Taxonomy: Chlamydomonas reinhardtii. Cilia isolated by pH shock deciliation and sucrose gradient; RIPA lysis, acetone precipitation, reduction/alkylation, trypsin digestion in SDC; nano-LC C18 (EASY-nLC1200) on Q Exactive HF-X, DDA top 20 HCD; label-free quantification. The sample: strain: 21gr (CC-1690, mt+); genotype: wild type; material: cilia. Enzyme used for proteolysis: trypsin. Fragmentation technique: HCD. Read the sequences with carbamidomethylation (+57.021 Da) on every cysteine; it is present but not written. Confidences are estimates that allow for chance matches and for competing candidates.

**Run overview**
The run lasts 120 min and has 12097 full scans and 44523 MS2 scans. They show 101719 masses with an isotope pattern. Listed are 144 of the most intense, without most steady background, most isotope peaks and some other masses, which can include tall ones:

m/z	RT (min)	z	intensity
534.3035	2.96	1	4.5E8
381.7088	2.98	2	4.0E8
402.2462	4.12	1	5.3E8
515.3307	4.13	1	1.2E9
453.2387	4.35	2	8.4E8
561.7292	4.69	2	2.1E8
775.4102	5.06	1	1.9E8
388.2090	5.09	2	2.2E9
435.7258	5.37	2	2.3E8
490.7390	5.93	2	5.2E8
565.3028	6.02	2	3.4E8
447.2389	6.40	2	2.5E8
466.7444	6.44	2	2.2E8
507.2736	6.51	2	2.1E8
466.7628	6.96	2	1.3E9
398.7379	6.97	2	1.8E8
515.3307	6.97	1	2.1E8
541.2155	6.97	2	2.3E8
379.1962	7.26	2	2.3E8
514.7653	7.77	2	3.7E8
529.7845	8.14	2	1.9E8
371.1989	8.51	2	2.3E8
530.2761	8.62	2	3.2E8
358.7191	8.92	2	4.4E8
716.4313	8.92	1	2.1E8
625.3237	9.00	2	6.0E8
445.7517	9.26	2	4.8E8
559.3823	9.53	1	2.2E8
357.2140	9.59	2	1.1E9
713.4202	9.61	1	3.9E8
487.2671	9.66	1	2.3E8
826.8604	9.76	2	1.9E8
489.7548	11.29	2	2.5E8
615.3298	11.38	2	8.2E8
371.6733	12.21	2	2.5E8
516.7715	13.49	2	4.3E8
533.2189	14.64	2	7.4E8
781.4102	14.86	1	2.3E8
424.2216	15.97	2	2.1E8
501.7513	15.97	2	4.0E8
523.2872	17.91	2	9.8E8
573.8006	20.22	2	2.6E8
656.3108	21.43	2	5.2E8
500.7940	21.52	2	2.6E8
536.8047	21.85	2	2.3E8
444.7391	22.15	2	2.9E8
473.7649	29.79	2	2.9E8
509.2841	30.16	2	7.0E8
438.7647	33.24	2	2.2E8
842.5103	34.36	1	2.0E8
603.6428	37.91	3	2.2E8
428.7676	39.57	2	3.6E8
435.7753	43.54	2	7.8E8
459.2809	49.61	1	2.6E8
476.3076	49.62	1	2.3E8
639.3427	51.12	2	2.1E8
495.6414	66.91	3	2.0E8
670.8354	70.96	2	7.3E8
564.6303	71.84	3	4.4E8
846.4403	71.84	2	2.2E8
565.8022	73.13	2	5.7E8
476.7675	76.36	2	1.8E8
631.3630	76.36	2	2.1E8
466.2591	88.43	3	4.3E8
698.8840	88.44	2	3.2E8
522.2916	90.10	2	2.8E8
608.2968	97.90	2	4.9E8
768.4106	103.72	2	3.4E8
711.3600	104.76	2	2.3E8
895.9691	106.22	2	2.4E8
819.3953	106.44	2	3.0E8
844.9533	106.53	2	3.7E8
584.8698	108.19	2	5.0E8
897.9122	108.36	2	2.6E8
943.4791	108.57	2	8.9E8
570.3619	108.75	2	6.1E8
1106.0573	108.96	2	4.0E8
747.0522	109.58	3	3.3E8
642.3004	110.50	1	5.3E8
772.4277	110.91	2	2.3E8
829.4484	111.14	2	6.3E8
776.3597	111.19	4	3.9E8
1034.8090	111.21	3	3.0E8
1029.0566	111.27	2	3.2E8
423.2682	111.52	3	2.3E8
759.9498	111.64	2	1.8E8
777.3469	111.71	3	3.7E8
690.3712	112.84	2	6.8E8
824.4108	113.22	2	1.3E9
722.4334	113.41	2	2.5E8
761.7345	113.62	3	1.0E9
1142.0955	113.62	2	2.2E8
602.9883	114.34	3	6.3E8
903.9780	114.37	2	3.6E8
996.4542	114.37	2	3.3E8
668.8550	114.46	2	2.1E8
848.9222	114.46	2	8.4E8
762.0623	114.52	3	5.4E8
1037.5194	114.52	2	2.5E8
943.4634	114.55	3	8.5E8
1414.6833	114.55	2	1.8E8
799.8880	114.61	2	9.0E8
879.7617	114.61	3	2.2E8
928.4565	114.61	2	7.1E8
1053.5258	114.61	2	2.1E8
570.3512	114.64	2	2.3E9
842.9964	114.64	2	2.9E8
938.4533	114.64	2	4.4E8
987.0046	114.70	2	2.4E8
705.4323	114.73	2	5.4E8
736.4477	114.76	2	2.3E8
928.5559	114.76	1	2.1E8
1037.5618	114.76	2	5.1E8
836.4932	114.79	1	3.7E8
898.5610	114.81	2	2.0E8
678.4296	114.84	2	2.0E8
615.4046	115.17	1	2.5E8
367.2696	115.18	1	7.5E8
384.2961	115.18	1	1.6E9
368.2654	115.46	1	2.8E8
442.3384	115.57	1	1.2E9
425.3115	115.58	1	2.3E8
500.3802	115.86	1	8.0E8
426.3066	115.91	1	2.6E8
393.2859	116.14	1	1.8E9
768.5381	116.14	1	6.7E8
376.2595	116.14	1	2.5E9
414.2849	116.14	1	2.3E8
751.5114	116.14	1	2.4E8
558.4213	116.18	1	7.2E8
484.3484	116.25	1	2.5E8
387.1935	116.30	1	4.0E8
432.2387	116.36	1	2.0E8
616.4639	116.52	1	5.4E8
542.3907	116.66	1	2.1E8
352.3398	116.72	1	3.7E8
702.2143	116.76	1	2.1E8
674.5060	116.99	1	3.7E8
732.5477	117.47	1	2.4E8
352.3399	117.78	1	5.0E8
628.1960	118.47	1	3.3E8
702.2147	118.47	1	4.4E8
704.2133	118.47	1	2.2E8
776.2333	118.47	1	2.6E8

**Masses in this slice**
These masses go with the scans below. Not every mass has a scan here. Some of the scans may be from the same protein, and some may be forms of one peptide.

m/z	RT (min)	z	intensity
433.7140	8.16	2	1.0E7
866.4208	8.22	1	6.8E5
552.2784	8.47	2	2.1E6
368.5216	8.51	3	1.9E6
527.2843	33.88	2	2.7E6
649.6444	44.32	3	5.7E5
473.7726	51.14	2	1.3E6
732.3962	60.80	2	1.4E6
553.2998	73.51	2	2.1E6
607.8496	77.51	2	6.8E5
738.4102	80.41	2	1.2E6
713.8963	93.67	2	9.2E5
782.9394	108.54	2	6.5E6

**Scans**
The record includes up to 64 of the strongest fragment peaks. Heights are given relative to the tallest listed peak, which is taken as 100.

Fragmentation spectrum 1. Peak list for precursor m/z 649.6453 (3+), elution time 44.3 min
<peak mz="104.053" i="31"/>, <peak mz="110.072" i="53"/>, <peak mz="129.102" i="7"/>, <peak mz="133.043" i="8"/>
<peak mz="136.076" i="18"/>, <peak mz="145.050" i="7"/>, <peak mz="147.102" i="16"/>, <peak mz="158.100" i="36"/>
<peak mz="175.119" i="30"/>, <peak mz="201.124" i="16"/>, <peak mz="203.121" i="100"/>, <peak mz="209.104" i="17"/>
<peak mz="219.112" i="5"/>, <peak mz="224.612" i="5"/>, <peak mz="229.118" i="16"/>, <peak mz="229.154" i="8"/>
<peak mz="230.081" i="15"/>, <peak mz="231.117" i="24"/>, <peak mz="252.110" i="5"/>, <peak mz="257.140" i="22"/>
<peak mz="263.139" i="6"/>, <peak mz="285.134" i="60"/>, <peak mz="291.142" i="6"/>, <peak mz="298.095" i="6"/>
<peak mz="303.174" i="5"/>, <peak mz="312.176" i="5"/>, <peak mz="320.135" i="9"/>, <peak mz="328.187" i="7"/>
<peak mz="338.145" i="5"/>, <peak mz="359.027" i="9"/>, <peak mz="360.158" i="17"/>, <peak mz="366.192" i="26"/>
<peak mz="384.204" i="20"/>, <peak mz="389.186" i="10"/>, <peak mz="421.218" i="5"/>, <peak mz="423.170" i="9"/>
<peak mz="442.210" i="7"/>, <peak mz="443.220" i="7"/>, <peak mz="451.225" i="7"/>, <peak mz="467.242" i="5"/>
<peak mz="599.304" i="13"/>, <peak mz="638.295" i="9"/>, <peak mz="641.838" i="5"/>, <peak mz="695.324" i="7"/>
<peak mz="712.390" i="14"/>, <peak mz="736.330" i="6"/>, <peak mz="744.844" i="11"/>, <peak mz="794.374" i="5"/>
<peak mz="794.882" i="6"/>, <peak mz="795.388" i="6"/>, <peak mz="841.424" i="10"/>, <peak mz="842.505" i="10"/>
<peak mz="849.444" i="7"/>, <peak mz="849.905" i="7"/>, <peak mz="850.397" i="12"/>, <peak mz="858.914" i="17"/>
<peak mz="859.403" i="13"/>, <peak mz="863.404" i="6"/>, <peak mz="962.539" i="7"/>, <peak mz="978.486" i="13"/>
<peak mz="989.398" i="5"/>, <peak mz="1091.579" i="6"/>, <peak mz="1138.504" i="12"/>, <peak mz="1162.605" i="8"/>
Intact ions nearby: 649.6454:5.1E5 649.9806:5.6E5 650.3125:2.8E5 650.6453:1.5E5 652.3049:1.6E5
Peak annotations: 104.05 [imm. M], 110.07 [imm. H], 133.04 [imm. C(cam)], 175.12 [y(1)], 201.12 [internal VE-CO], 203.12 [a(2)], 229.12 [internal VE], 231.12 [b(2)], 252.11 [internal NH], 263.14 [y(4)-NH3^2+], 298.10 [internal HC], 312.18 [y(2)], 328.19 [internal VEV], 360.16 [b(3)], 421.22 [y(7)^2+], 443.22 [y(3)], 599.30 [y(5)], 638.30 [y(10)^2+], 695.32 [y(11)^2+], 712.39 [y(6)], 736.33 [y(12)-NH3^2+], 744.84 [y(12)^2+], 794.37 [y(13)^2+], 794.88 [y(13)^2+ isotope], 795.39 [y(13)^2+ 2nd isotope], 841.42 [y(7)], 849.91 [y(14)-H2O^2+], 850.40 [y(14)-NH3^2+], 858.91 [y(14)^2+], 978.49 [y(8)], 1138.50 [y(9)]
Peptide call: MVEVVNHCHELGVMHR (0.99)
Source protein: Calcium-dependent protein kinase (CrCDPK1, A8IHF4)

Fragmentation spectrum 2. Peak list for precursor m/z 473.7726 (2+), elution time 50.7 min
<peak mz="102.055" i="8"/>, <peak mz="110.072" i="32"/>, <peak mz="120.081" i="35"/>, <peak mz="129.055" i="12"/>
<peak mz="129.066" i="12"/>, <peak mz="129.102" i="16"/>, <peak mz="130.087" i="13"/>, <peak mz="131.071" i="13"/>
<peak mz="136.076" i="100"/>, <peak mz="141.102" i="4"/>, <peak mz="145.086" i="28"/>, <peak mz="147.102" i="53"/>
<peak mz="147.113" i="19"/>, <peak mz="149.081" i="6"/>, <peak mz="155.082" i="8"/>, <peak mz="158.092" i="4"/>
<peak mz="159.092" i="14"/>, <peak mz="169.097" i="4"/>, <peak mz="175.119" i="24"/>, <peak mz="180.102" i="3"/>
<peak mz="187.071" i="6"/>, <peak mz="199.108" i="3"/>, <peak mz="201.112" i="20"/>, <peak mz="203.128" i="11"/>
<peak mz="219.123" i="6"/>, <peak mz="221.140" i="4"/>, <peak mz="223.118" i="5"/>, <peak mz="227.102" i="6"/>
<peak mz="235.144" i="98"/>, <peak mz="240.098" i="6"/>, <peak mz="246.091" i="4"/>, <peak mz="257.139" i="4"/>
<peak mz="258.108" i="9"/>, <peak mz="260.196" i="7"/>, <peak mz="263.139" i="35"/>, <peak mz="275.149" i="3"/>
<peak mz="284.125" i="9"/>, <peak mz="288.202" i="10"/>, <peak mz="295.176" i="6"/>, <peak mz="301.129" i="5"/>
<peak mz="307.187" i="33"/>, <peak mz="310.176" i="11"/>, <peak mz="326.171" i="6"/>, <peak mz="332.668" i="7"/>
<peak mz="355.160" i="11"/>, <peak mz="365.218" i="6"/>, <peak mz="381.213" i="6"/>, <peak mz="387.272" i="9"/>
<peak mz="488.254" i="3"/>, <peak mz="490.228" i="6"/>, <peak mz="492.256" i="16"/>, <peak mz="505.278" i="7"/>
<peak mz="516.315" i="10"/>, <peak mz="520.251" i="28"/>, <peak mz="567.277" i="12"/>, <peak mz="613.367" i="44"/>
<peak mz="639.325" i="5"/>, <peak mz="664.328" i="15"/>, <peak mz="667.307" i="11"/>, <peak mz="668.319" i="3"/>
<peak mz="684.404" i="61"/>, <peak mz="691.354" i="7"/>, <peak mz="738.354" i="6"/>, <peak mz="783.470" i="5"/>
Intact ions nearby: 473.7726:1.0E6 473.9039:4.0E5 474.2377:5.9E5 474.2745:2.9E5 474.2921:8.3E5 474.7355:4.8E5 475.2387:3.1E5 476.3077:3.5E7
Peak annotations: 102.06 [imm. E], 136.08 [imm. Y], 141.10 [internal AP-CO], 158.09 [y(1)-NH3], 169.10 [internal AP], 175.12 [y(1)], 199.11 [internal PE-CO], 227.10 [internal PE], 235.14 [a(2)], 263.14 [b(2)], 288.20 [y(2)], 307.19 [y(5)^2+], 326.17 [internal PEV], 387.27 [y(3)], 516.32 [y(4)], 613.37 [y(5)], 684.40 [y(6)], 783.47 [y(7)]
Peptide call: YVAPEVLR (0.99)
Source protein: Calcium-dependent protein kinase (CrCDPK1, A8IHF4)

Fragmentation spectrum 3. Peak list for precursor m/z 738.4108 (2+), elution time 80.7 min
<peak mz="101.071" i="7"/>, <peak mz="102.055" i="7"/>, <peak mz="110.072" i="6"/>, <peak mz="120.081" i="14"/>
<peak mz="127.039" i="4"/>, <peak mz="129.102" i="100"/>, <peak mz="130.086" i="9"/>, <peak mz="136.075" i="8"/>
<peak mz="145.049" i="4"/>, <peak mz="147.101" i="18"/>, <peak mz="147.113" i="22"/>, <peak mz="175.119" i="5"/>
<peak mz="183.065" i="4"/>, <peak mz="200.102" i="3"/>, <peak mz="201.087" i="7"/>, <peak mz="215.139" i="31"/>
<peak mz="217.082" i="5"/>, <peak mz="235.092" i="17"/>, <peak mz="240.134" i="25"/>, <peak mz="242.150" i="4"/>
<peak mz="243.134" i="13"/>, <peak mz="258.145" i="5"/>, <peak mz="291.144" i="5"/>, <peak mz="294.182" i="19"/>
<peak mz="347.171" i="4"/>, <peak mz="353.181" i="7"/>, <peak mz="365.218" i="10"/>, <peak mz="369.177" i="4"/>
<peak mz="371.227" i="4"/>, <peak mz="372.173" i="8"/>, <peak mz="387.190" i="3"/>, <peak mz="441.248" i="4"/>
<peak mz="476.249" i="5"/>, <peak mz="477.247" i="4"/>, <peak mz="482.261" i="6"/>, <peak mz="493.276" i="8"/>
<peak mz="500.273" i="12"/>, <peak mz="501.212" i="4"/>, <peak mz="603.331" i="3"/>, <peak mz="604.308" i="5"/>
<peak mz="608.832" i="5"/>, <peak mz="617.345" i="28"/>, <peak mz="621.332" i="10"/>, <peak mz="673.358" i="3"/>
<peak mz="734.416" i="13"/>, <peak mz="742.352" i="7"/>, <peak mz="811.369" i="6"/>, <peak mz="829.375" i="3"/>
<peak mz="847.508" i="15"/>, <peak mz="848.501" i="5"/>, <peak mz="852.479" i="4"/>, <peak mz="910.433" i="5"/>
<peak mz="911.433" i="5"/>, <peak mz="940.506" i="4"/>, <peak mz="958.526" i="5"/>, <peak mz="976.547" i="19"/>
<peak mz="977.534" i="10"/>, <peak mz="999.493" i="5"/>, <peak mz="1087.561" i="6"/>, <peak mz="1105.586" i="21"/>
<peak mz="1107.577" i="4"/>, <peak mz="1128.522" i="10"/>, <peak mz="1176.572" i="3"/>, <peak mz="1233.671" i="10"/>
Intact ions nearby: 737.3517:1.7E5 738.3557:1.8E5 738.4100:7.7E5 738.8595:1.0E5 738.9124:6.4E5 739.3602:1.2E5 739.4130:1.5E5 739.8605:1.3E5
Peak annotations: 101.07 [imm. Q], 102.06 [imm. E], 120.08 [imm. F], 129.10 [y(1)-H2O], 130.09 [y(1)-NH3], 147.11 [y(1)], 200.10 [internal QA], 215.14 [a(2)], 240.13 [internal EK-H2O], 242.15 [internal LQ], 243.13 [b(2)], 258.15 [internal EK], 294.18 [y(2)], 347.17 [internal QAF], 365.22 [y(3)], 371.23 [b(3)], 372.17 [internal EEL], 441.25 [internal LQQA], 476.25 [y(4)-NH3], 482.26 [b(4)-H2O], 493.28 [y(4)], 500.27 [b(4)], 604.31 [y(5)-NH3], 608.83 [y(10)-NH3^2+], 617.35 [y(10)^2+], 621.33 [y(5)], 673.36 [y(11)-NH3^2+], 734.42 [y(6)], 847.51 [y(7)], 958.53 [y(8)-H2O], 976.55 [y(8)], 1087.56 [y(9)-H2O], 1105.59 [y(9)], 1233.67 [y(10)]
Peptide call: LEKEELLQQAFK (0.99)
Source protein: Calcium-dependent protein kinase (CrCDPK1, A8IHF4)

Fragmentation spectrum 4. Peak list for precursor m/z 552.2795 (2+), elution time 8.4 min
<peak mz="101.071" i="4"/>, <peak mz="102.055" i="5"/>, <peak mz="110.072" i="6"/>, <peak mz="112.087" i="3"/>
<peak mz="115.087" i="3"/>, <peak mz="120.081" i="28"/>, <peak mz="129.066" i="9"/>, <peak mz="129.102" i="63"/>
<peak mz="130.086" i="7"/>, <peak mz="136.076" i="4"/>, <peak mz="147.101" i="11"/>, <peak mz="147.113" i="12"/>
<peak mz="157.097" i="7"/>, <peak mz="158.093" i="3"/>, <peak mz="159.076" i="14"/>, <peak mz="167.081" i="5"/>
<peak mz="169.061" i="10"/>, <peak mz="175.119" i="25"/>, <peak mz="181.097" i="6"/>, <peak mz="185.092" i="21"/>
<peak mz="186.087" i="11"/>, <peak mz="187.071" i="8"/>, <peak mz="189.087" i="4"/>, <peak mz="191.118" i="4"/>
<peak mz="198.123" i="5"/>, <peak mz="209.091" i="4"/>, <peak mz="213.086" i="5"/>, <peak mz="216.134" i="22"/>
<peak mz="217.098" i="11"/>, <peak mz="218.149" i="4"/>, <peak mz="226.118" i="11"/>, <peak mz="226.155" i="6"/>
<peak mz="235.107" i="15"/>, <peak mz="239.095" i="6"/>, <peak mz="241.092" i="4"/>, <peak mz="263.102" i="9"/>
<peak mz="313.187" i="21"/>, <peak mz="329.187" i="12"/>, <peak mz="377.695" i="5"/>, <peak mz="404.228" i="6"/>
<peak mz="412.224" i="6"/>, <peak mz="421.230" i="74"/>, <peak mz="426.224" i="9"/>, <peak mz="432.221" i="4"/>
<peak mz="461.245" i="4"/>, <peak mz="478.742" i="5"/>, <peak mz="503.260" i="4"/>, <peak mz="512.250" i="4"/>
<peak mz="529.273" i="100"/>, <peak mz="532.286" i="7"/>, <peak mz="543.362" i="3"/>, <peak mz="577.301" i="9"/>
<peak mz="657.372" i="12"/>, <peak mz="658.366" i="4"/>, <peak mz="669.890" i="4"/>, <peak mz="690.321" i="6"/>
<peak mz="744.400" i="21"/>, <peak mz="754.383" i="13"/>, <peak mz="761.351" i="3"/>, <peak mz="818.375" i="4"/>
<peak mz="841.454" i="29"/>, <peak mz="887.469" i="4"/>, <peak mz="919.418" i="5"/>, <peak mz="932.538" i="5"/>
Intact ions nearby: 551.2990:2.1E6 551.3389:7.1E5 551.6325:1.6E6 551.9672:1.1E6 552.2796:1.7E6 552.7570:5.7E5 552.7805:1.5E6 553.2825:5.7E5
Peak annotations: 101.07 [internal AG-CO], 102.06 [imm. E], 112.09 [imm. R-NH3], 120.08 [imm. F], 129.07 [internal AG], 157.10 [internal PS-CO], 158.09 [y(1)-NH3], 159.08 [internal GE-CO], 167.08 [internal PS-H2O], 169.06 [internal GE-H2O], 175.12 [y(1)], 185.09 [internal PS], 187.07 [internal GE], 198.12 [internal SK-H2O], 213.09 [internal DP], 216.13 [internal SK], 226.12 [internal PAG], 226.16 [internal KP], 235.11 [a(2)], 263.10 [b(2)], 313.19 [internal PSK], 329.19 [y(6)^2+], 412.22 [y(8)-H2O^2+], 421.23 [y(8)^2+], 432.22 [y(4)], 478.74 [y(9)^2+], 512.25 [y(5)-NH3], 529.27 [y(5)], 657.37 [y(6)], 744.40 [y(7)], 841.45 [y(8)]
Peptide call: FDPSKPAGER (0.99)
Source protein: 5'-nucleotidase (CHLRE_03g180600v5, A0A2K3DXR8)

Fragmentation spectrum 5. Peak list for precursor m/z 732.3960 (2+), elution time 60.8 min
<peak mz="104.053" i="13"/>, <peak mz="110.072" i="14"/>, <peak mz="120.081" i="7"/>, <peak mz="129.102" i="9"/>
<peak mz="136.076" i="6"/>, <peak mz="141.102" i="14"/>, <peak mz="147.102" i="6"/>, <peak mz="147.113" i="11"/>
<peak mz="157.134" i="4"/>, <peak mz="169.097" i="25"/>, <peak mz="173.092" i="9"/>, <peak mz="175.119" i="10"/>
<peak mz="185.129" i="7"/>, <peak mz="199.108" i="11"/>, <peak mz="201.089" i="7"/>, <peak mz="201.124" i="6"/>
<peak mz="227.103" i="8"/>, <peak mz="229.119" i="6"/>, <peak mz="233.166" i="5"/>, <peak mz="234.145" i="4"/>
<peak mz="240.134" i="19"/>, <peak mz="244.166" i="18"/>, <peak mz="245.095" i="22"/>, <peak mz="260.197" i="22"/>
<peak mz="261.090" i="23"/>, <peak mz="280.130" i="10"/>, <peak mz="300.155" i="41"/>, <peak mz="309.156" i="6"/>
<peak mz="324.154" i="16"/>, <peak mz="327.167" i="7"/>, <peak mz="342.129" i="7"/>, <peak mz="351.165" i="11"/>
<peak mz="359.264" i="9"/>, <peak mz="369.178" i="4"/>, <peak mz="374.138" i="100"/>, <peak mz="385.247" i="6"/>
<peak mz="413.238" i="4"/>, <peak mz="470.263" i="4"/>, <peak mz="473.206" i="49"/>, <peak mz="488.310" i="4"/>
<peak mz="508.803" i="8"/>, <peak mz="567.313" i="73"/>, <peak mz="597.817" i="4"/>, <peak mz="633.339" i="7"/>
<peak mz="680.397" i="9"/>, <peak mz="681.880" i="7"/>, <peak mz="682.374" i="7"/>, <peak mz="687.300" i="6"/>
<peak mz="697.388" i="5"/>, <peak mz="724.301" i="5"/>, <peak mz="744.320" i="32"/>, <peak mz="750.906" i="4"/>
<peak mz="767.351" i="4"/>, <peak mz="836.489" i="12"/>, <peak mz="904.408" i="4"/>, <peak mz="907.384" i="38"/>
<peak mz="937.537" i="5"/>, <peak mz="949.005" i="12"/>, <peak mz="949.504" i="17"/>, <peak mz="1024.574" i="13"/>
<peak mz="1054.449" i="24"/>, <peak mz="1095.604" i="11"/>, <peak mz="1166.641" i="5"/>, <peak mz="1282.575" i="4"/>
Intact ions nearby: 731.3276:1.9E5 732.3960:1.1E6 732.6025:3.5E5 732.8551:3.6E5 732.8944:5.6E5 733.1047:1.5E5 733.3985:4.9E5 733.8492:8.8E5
Peak annotations: 129.10 [y(1)-H2O], 147.11 [y(1)], 173.09 [a(2)], 201.09 [b(2)], 240.13 [internal APA], 244.17 [y(2)], 280.13 [b(3)-H2O], 324.15 [internal PPE], 327.17 [internal PAAS], 351.17 [b(4)-H2O], 369.18 [b(4)], 470.26 [y(4)], 567.31 [y(5)], 680.40 [y(6)], 836.49 [y(8)], 937.54 [y(9)], 1024.57 [y(10)], 1095.60 [y(11)], 1166.64 [y(12)]
Peptide call: EAPAASTGVLPPEPK (0.99)
Source protein: 5'-nucleotidase (CHLRE_03g180600v5, A0A2K3DXR8)

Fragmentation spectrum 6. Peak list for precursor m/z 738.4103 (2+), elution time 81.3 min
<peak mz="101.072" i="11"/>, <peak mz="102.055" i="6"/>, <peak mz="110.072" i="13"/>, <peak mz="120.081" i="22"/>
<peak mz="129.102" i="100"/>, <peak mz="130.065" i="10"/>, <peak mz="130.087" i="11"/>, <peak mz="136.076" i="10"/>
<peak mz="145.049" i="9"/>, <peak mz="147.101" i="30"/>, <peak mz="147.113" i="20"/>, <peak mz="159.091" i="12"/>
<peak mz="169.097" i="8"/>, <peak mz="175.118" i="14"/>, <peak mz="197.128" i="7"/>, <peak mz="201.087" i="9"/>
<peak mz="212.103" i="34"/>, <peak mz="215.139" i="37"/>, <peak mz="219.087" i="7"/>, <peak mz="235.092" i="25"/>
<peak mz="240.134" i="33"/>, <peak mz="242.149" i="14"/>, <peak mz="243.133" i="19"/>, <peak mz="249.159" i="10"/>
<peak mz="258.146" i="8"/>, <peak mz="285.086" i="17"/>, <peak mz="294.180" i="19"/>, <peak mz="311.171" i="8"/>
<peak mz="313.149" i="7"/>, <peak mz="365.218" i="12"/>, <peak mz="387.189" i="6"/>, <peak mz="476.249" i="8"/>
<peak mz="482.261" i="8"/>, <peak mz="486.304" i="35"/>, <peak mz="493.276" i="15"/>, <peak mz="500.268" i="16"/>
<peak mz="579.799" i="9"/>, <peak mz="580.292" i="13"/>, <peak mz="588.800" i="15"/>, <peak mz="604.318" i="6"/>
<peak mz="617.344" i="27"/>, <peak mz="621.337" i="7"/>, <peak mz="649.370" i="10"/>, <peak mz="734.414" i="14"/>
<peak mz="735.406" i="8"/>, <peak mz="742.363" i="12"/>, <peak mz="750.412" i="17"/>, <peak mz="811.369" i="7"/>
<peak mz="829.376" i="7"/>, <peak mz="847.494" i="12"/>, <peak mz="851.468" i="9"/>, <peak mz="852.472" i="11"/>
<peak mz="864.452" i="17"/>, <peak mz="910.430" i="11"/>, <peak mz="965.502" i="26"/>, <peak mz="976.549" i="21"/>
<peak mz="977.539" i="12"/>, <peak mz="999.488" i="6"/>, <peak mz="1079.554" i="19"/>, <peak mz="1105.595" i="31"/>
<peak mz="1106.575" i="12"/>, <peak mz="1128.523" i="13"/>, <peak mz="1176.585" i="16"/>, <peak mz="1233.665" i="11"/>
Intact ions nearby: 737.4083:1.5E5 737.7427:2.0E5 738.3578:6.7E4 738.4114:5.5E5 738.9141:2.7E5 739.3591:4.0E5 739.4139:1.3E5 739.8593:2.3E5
Same precursor as scan 3. Recurring here: that scan's y(4), y(5), y(6), y(7), y(8), y(9), y(10) and y(10)^2+.
Peak annotations: 101.07 [imm. Q], 102.06 [imm. E], 120.08 [imm. F], 129.10 [y(1)-H2O], 130.09 [y(1)-NH3], 147.11 [y(1)], 215.14 [a(2)], 243.13 [b(2)], 294.18 [y(2)], 365.22 [y(3)], 387.19 [internal EKE], 476.25 [y(4)-NH3], 482.26 [b(4)-H2O], 493.28 [y(4)], 500.27 [b(4)], 604.32 [y(5)-NH3], 617.34 [y(10)^2+], 621.34 [y(5)], 734.41 [y(6)], 847.49 [y(7)], 976.55 [y(8)], 1105.60 [y(9)], 1233.67 [y(10)]
Peptide call: LEKEELLQQAFK (0.99)
Source protein: Calcium-dependent protein kinase (CrCDPK1, A8IHF4)
Further peaks fit a co-eluting peptide: WDPNTNTYPTLR (2+), giving 175.12 [y(1)], 486.30 [y(4)], 649.37 [y(5)], 750.41 [y(6)], 864.45 [y(7)], 965.50 [y(8)]

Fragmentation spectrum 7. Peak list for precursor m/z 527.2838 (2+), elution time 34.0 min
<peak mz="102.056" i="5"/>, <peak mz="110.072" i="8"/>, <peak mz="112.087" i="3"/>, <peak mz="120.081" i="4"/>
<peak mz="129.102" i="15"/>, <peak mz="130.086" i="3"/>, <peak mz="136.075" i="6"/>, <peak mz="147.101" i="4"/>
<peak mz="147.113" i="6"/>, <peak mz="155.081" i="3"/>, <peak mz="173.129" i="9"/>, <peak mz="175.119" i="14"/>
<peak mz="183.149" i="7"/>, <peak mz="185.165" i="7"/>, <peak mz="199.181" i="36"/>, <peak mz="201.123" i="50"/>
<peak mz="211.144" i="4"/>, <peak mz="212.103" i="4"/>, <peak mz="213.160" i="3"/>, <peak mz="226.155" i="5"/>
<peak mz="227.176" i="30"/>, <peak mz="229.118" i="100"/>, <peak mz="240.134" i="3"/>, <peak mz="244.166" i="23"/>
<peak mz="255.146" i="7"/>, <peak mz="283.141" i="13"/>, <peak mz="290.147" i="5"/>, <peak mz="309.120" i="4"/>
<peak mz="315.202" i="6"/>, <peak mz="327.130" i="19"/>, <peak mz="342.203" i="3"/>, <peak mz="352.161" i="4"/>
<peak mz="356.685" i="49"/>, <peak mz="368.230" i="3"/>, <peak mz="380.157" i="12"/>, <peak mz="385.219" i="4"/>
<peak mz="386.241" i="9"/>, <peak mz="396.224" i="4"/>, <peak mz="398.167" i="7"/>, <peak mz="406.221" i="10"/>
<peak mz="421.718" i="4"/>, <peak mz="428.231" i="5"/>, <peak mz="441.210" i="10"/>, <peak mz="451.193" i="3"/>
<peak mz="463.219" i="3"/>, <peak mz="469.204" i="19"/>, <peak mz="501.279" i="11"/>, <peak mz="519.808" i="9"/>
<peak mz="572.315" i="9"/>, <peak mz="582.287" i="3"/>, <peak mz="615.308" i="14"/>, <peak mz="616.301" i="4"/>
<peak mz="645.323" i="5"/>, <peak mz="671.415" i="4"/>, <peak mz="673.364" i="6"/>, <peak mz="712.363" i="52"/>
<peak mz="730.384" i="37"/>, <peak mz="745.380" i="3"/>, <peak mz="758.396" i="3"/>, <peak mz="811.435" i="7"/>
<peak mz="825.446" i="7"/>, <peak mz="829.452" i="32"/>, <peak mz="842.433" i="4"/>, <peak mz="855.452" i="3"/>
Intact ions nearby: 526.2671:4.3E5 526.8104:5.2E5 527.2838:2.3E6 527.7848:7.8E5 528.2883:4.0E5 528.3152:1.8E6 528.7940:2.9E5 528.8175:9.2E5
Peak annotations: 102.06 [imm. E], 129.10 [y(1)-H2O], 130.09 [y(1)-NH3], 147.11 [y(1)], 155.08 [internal PG], 183.15 [internal LP-CO], 201.12 [a(2)], 211.14 [internal LP], 212.10 [internal PGG], 226.16 [y(2)-H2O], 229.12 [b(2)], 240.13 [internal AAP], 244.17 [y(2)], 315.20 [y(3)], 327.13 [internal PGGD], 342.20 [b(3)], 356.69 [y(8)^2+], 368.23 [y(4)-H2O], 386.24 [y(4)], 398.17 [internal PGGDA], 469.20 [internal PGGDAA], 615.31 [y(7)], 712.36 [y(8)], 825.45 [y(9)]
Peptide call: VELPGGDAAPK (0.99)
Source protein: 5'-nucleotidase (CHLRE_03g180600v5, A0A2K3DXR8)

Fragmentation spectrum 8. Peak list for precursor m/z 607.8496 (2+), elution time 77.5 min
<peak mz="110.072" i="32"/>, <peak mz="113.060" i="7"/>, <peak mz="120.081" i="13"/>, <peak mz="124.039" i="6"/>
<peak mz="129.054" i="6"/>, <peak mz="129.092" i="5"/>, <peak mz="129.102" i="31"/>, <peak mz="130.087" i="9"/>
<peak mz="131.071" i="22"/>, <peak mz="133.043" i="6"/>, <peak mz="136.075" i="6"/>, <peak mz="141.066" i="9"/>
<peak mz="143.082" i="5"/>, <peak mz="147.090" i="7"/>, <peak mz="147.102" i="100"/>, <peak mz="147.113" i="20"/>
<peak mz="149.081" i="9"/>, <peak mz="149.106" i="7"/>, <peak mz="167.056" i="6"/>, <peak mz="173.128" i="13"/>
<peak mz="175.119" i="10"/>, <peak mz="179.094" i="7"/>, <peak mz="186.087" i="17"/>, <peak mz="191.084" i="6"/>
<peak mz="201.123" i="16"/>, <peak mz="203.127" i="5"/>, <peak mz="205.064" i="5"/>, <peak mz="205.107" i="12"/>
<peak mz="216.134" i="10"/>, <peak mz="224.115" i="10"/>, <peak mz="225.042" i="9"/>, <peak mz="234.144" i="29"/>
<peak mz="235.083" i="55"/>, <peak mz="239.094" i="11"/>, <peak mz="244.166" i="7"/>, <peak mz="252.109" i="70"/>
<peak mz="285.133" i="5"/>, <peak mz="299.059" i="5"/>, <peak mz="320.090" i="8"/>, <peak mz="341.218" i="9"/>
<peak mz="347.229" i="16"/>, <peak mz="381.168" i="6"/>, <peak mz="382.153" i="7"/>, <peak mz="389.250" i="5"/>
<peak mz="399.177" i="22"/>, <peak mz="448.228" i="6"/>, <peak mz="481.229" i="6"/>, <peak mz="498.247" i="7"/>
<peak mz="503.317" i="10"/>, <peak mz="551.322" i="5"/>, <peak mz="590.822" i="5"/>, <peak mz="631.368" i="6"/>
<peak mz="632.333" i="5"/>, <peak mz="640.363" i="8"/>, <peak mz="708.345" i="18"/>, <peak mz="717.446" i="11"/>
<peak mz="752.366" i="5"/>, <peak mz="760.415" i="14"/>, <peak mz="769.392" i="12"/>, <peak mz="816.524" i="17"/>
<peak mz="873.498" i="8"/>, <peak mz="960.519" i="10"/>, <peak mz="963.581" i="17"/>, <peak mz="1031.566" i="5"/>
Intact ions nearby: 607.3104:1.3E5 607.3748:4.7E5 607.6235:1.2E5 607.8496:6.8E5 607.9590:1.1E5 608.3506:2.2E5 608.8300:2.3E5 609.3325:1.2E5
Peak annotations: 110.07 [imm. H], 120.08 [imm. F], 129.10 [y(1)-H2O], 130.09 [y(1)-NH3], 147.11 [y(1)], 173.13 [internal VT-CO], 201.12 [internal VT], 216.13 [y(2)-H2O], 224.12 [a(2)], 234.14 [y(2)], 235.08 [b(2)-NH3], 252.11 [b(2)], 285.13 [internal HF], 347.23 [y(3)], 381.17 [b(3)-H2O], 382.15 [b(3)-NH3], 399.18 [b(3)], 498.25 [b(4)], 503.32 [y(5)], 717.45 [y(7)], 752.37 [b(7)-NH3], 769.39 [b(7)], 816.52 [y(8)], 963.58 [y(9)]
Peptide call: NHFVTLGVLSK (0.99)
Source protein: 5'-nucleotidase (CHLRE_03g180600v5, A0A2K3DXR8)

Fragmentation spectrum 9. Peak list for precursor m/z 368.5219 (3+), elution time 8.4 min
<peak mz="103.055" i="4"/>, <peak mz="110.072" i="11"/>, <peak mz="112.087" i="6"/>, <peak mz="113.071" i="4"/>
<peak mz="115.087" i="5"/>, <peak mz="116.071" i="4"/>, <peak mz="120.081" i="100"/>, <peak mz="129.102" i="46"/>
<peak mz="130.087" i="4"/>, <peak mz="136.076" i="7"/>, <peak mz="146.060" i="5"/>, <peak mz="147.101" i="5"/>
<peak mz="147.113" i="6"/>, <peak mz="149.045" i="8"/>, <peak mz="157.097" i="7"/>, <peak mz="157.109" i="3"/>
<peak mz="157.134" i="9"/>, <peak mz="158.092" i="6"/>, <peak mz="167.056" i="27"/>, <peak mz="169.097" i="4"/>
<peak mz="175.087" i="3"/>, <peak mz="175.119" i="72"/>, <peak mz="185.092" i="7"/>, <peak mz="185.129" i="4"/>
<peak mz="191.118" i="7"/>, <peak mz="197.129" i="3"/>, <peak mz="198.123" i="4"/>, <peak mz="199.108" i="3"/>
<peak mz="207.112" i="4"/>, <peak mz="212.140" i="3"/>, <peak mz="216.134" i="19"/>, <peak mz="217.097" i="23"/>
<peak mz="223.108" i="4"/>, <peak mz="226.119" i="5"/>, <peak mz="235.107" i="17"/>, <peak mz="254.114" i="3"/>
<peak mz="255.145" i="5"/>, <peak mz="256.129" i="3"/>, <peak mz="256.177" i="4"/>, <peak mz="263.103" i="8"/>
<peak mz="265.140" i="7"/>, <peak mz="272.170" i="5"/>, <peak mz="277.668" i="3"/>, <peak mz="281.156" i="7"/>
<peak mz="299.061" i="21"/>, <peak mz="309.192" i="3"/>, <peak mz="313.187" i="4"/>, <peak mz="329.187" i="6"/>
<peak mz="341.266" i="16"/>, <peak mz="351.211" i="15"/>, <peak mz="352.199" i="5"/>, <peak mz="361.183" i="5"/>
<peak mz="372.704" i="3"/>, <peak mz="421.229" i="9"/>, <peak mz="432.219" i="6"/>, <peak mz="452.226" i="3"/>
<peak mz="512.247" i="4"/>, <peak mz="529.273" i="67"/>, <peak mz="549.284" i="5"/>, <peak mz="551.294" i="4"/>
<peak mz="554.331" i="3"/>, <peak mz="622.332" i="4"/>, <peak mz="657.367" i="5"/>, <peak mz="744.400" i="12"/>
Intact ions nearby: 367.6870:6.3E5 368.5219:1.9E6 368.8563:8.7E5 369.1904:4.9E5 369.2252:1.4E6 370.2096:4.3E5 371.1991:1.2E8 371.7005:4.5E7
Same neutral mass as scan 4, at another charge and at about the same time. Recurring here: scan 4's b(2), y(1), y(4), y(5), y(6), y(6)^2+, y(7) and y(8)^2+.
Peak annotations: 112.09 [imm. R-NH3], 120.08 [imm. F], 157.10 [internal PS-CO], 157.11 [y(1)-H2O], 158.09 [y(1)-NH3], 169.10 [internal PA], 175.12 [y(1)], 185.09 [internal PS], 198.12 [internal SK-H2O], 216.13 [internal SK], 226.12 [internal PAG], 235.11 [a(2)], 263.10 [b(2)], 265.14 [y(5)^2+], 281.16 [y(8)^3+], 313.19 [internal PSK], 329.19 [y(6)^2+], 361.18 [y(3)], 372.70 [y(7)^2+], 421.23 [y(8)^2+], 432.22 [y(4)], 512.25 [y(5)-NH3], 529.27 [y(5)], 657.37 [y(6)], 744.40 [y(7)]
Peptide call: FDPSKPAGER (0.99)
Source protein: 5'-nucleotidase (CHLRE_03g180600v5, A0A2K3DXR8)

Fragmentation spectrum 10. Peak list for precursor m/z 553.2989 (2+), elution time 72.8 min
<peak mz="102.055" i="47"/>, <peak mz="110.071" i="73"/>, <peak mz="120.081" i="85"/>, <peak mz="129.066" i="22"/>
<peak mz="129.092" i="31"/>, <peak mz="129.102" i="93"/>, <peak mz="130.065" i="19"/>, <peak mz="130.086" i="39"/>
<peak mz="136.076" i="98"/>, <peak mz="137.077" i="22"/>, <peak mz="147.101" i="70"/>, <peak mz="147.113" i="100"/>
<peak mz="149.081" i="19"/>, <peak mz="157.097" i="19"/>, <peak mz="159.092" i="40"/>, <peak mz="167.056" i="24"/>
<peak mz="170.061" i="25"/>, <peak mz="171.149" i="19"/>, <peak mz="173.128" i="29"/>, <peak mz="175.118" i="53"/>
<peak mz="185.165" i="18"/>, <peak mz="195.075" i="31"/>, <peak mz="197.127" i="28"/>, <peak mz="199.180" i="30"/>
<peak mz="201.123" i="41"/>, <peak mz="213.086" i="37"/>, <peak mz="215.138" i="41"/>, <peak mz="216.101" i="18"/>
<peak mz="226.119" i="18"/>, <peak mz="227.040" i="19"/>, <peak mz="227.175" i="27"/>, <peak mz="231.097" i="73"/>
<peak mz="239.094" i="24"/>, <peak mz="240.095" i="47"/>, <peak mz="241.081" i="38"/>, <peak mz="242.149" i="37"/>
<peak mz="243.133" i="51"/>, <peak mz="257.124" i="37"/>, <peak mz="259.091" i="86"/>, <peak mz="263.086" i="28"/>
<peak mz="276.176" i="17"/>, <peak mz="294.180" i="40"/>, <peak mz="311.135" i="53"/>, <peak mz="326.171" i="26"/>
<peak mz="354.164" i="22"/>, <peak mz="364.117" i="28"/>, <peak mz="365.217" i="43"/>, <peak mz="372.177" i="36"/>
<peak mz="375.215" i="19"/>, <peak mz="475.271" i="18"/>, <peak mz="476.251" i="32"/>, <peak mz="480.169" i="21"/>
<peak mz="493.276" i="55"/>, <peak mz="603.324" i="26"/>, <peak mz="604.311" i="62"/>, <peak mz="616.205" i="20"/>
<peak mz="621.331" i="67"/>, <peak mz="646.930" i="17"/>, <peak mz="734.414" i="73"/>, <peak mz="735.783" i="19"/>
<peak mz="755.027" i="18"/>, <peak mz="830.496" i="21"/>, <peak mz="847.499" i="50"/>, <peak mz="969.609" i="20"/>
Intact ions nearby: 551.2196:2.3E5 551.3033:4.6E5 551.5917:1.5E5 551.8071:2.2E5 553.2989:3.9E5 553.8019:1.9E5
Against scan 6, this peptide measures about 370.22 Da lighter. Shared peaks include scan 6's y(1), y(2), y(3), y(4), y(5), y(6) and y(7).
Peak annotations: 102.06 [a(1)], 120.08 [imm. F], 129.10 [y(1)-H2O], 130.09 [y(1)-NH3], 147.11 [y(1)], 231.10 [a(2)], 241.08 [b(2)-H2O], 259.09 [b(2)], 294.18 [y(2)], 354.16 [b(3)-H2O], 365.22 [y(3)], 372.18 [b(3)], 476.25 [y(4)-NH3], 493.28 [y(4)], 604.31 [y(5)-NH3], 621.33 [y(5)], 734.41 [y(6)], 847.50 [y(7)]
Peptide call: EELLQQAFK (0.99)
Source protein: Calcium-dependent protein kinase (CrCDPK1, A8IHF4)

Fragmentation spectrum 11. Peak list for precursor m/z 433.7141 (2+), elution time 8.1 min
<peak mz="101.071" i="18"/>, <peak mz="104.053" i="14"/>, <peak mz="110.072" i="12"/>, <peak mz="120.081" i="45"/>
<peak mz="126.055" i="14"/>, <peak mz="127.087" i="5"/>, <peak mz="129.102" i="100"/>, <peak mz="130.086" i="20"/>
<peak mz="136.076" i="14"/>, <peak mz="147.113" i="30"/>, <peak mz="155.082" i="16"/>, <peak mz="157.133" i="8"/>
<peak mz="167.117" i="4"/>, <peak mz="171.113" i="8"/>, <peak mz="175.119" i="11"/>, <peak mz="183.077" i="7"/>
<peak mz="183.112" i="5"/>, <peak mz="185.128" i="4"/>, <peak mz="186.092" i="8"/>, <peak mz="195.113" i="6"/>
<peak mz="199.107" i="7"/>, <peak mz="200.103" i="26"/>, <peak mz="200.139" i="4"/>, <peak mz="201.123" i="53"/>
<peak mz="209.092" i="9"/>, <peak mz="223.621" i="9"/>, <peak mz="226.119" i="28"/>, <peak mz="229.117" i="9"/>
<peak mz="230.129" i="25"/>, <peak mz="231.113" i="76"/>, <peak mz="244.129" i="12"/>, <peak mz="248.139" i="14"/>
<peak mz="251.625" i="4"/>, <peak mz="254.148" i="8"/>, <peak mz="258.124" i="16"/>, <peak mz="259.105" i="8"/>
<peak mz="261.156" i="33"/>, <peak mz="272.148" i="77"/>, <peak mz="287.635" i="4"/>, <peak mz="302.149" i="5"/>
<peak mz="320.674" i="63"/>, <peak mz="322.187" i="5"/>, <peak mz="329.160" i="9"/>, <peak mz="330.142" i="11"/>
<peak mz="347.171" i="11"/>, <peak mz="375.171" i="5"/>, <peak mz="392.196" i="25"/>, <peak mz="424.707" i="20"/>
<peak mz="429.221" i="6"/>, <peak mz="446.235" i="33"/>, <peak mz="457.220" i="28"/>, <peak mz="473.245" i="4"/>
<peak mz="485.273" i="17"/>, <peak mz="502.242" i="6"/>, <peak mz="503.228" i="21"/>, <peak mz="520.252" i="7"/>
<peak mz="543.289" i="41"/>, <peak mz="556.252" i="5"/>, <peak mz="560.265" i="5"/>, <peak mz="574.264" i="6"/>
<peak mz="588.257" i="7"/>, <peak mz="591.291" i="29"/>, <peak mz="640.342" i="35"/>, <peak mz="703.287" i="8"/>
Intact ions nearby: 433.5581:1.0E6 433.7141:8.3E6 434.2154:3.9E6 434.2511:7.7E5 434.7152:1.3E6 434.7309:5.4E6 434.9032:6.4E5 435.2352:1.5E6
Peak annotations: 101.07 [a(1)], 104.05 [imm. M], 120.08 [imm. F], 129.10 [y(1)-H2O], 130.09 [y(1)-NH3], 147.11 [y(1)], 244.13 [y(2)-NH3], 248.14 [a(2)], 258.12 [b(2)-H2O], 259.11 [b(2)-NH3], 261.16 [y(2)], 287.64 [y(5)-NH3^2+], 329.16 [b(3)-H2O], 330.14 [b(3)-NH3], 347.17 [b(3)], 375.17 [y(3)-NH3], 392.20 [y(3)], 424.71 [prec-H2O^2+], 457.22 [b(4)-H2O], 502.24 [y(4)-H2O], 503.23 [y(4)-NH3], 520.25 [y(4)], 574.26 [y(5)-NH3], 588.26 [b(5)-H2O], 591.29 [y(5)], 703.29 [b(6)-NH3]
Peptide call: QFAQMNK (0.99)
Source protein: Calcium-dependent protein kinase (CrCDPK1, A8IHF4)

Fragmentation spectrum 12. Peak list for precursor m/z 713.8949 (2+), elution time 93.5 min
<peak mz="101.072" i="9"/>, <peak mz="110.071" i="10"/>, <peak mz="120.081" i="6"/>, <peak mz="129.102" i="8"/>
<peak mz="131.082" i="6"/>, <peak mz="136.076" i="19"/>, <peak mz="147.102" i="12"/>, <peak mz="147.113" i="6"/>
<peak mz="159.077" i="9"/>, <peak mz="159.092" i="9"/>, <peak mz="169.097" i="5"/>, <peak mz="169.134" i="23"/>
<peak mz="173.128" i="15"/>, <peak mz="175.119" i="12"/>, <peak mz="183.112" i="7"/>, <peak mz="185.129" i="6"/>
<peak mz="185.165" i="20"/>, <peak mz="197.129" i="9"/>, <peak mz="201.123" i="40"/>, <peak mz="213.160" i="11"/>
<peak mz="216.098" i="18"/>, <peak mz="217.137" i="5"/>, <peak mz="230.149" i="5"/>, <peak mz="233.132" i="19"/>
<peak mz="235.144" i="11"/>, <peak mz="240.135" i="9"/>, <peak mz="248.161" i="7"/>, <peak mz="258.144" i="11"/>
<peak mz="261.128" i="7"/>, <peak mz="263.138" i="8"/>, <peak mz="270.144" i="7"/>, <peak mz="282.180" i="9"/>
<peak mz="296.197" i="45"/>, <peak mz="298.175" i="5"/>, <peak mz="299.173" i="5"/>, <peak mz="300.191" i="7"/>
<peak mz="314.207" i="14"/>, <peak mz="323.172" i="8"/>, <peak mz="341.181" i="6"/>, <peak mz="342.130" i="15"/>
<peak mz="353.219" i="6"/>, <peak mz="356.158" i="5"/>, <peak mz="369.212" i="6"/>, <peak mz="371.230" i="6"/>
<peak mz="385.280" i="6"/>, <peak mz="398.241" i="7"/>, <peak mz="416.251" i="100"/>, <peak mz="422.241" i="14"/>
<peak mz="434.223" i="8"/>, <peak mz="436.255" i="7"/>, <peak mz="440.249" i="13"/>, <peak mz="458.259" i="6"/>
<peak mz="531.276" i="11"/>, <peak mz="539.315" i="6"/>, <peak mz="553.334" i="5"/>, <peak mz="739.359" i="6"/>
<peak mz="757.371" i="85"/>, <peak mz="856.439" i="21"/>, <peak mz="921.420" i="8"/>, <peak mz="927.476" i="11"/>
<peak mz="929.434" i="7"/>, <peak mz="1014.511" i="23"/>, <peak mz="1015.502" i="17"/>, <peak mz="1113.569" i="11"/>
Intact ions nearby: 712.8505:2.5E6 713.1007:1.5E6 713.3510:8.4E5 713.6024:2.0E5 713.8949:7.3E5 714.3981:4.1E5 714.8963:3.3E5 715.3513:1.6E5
Peak annotations: 129.10 [y(1)-H2O], 131.08 [internal SA-CO], 147.11 [y(1)], 159.08 [internal SA], 169.10 [internal PA], 169.13 [internal VP-CO], 173.13 [a(2)], 183.11 [b(2)-H2O], 185.17 [internal IV-CO], 197.13 [internal VP], 201.12 [b(2)], 213.16 [internal IV], 230.15 [y(2)-H2O], 240.14 [internal VSA-H2O], 248.16 [y(2)], 258.14 [internal VSA], 270.14 [internal PAT], 282.18 [internal SIV-H2O], 296.20 [b(3)-H2O], 300.19 [internal SIV], 314.21 [b(3)], 342.13 [internal PED], 371.23 [internal IVSA], 398.24 [y(4)-H2O], 416.25 [y(4)], 531.28 [y(5)], 553.33 [b(6)-H2O], 739.36 [y(7)-H2O], 757.37 [y(7)], 856.44 [y(8)], 927.48 [y(9)], 1014.51 [y(10)], 1113.57 [y(11)]
Peptide call: ISIVSAVPEDPATK (0.99)
Source protein: 5'-nucleotidase (CHLRE_03g180600v5, A0A2K3DXR8)

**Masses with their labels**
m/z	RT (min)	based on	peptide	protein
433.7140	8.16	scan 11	QFAQMNK	CrCDPK1
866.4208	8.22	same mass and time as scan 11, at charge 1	QFAQMNK	CrCDPK1
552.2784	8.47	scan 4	FDPSKPAGER	5'-nucleotidase (A0A2K3DXR8)
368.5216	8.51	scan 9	FDPSKPAGER	5'-nucleotidase (A0A2K3DXR8)
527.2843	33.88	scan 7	VELPGGDAAPK	5'-nucleotidase (A0A2K3DXR8)
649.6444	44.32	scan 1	MVEVVNHCHELGVMHR	CrCDPK1
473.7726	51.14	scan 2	YVAPEVLR	CrCDPK1
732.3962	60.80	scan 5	EAPAASTGVLPPEPK	5'-nucleotidase (A0A2K3DXR8)
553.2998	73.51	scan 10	EELLQQAFK	CrCDPK1
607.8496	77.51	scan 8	NHFVTLGVLSK	5'-nucleotidase (A0A2K3DXR8)
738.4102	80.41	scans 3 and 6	LEKEELLQQAFK	CrCDPK1
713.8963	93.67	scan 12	ISIVSAVPEDPATK	5'-nucleotidase (A0A2K3DXR8)
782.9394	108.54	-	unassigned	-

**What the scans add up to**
- Scans 1, 2, 3, 6, 10 and 11: 5 peptides of Calcium-dependent protein kinase (CrCDPK1, A8IHF4). These scans cover residues 135-150, 194-201, 306-312 and 399-410 of its 484 residues.
- Scans 4, 5, 7, 8, 9 and 12: 5 peptides of 5'-nucleotidase (CHLRE_03g180600v5, A0A2K3DXR8). These scans cover residues 8-22, 294-304, 310-323, 450-459 and 526-536 of its 703 residues.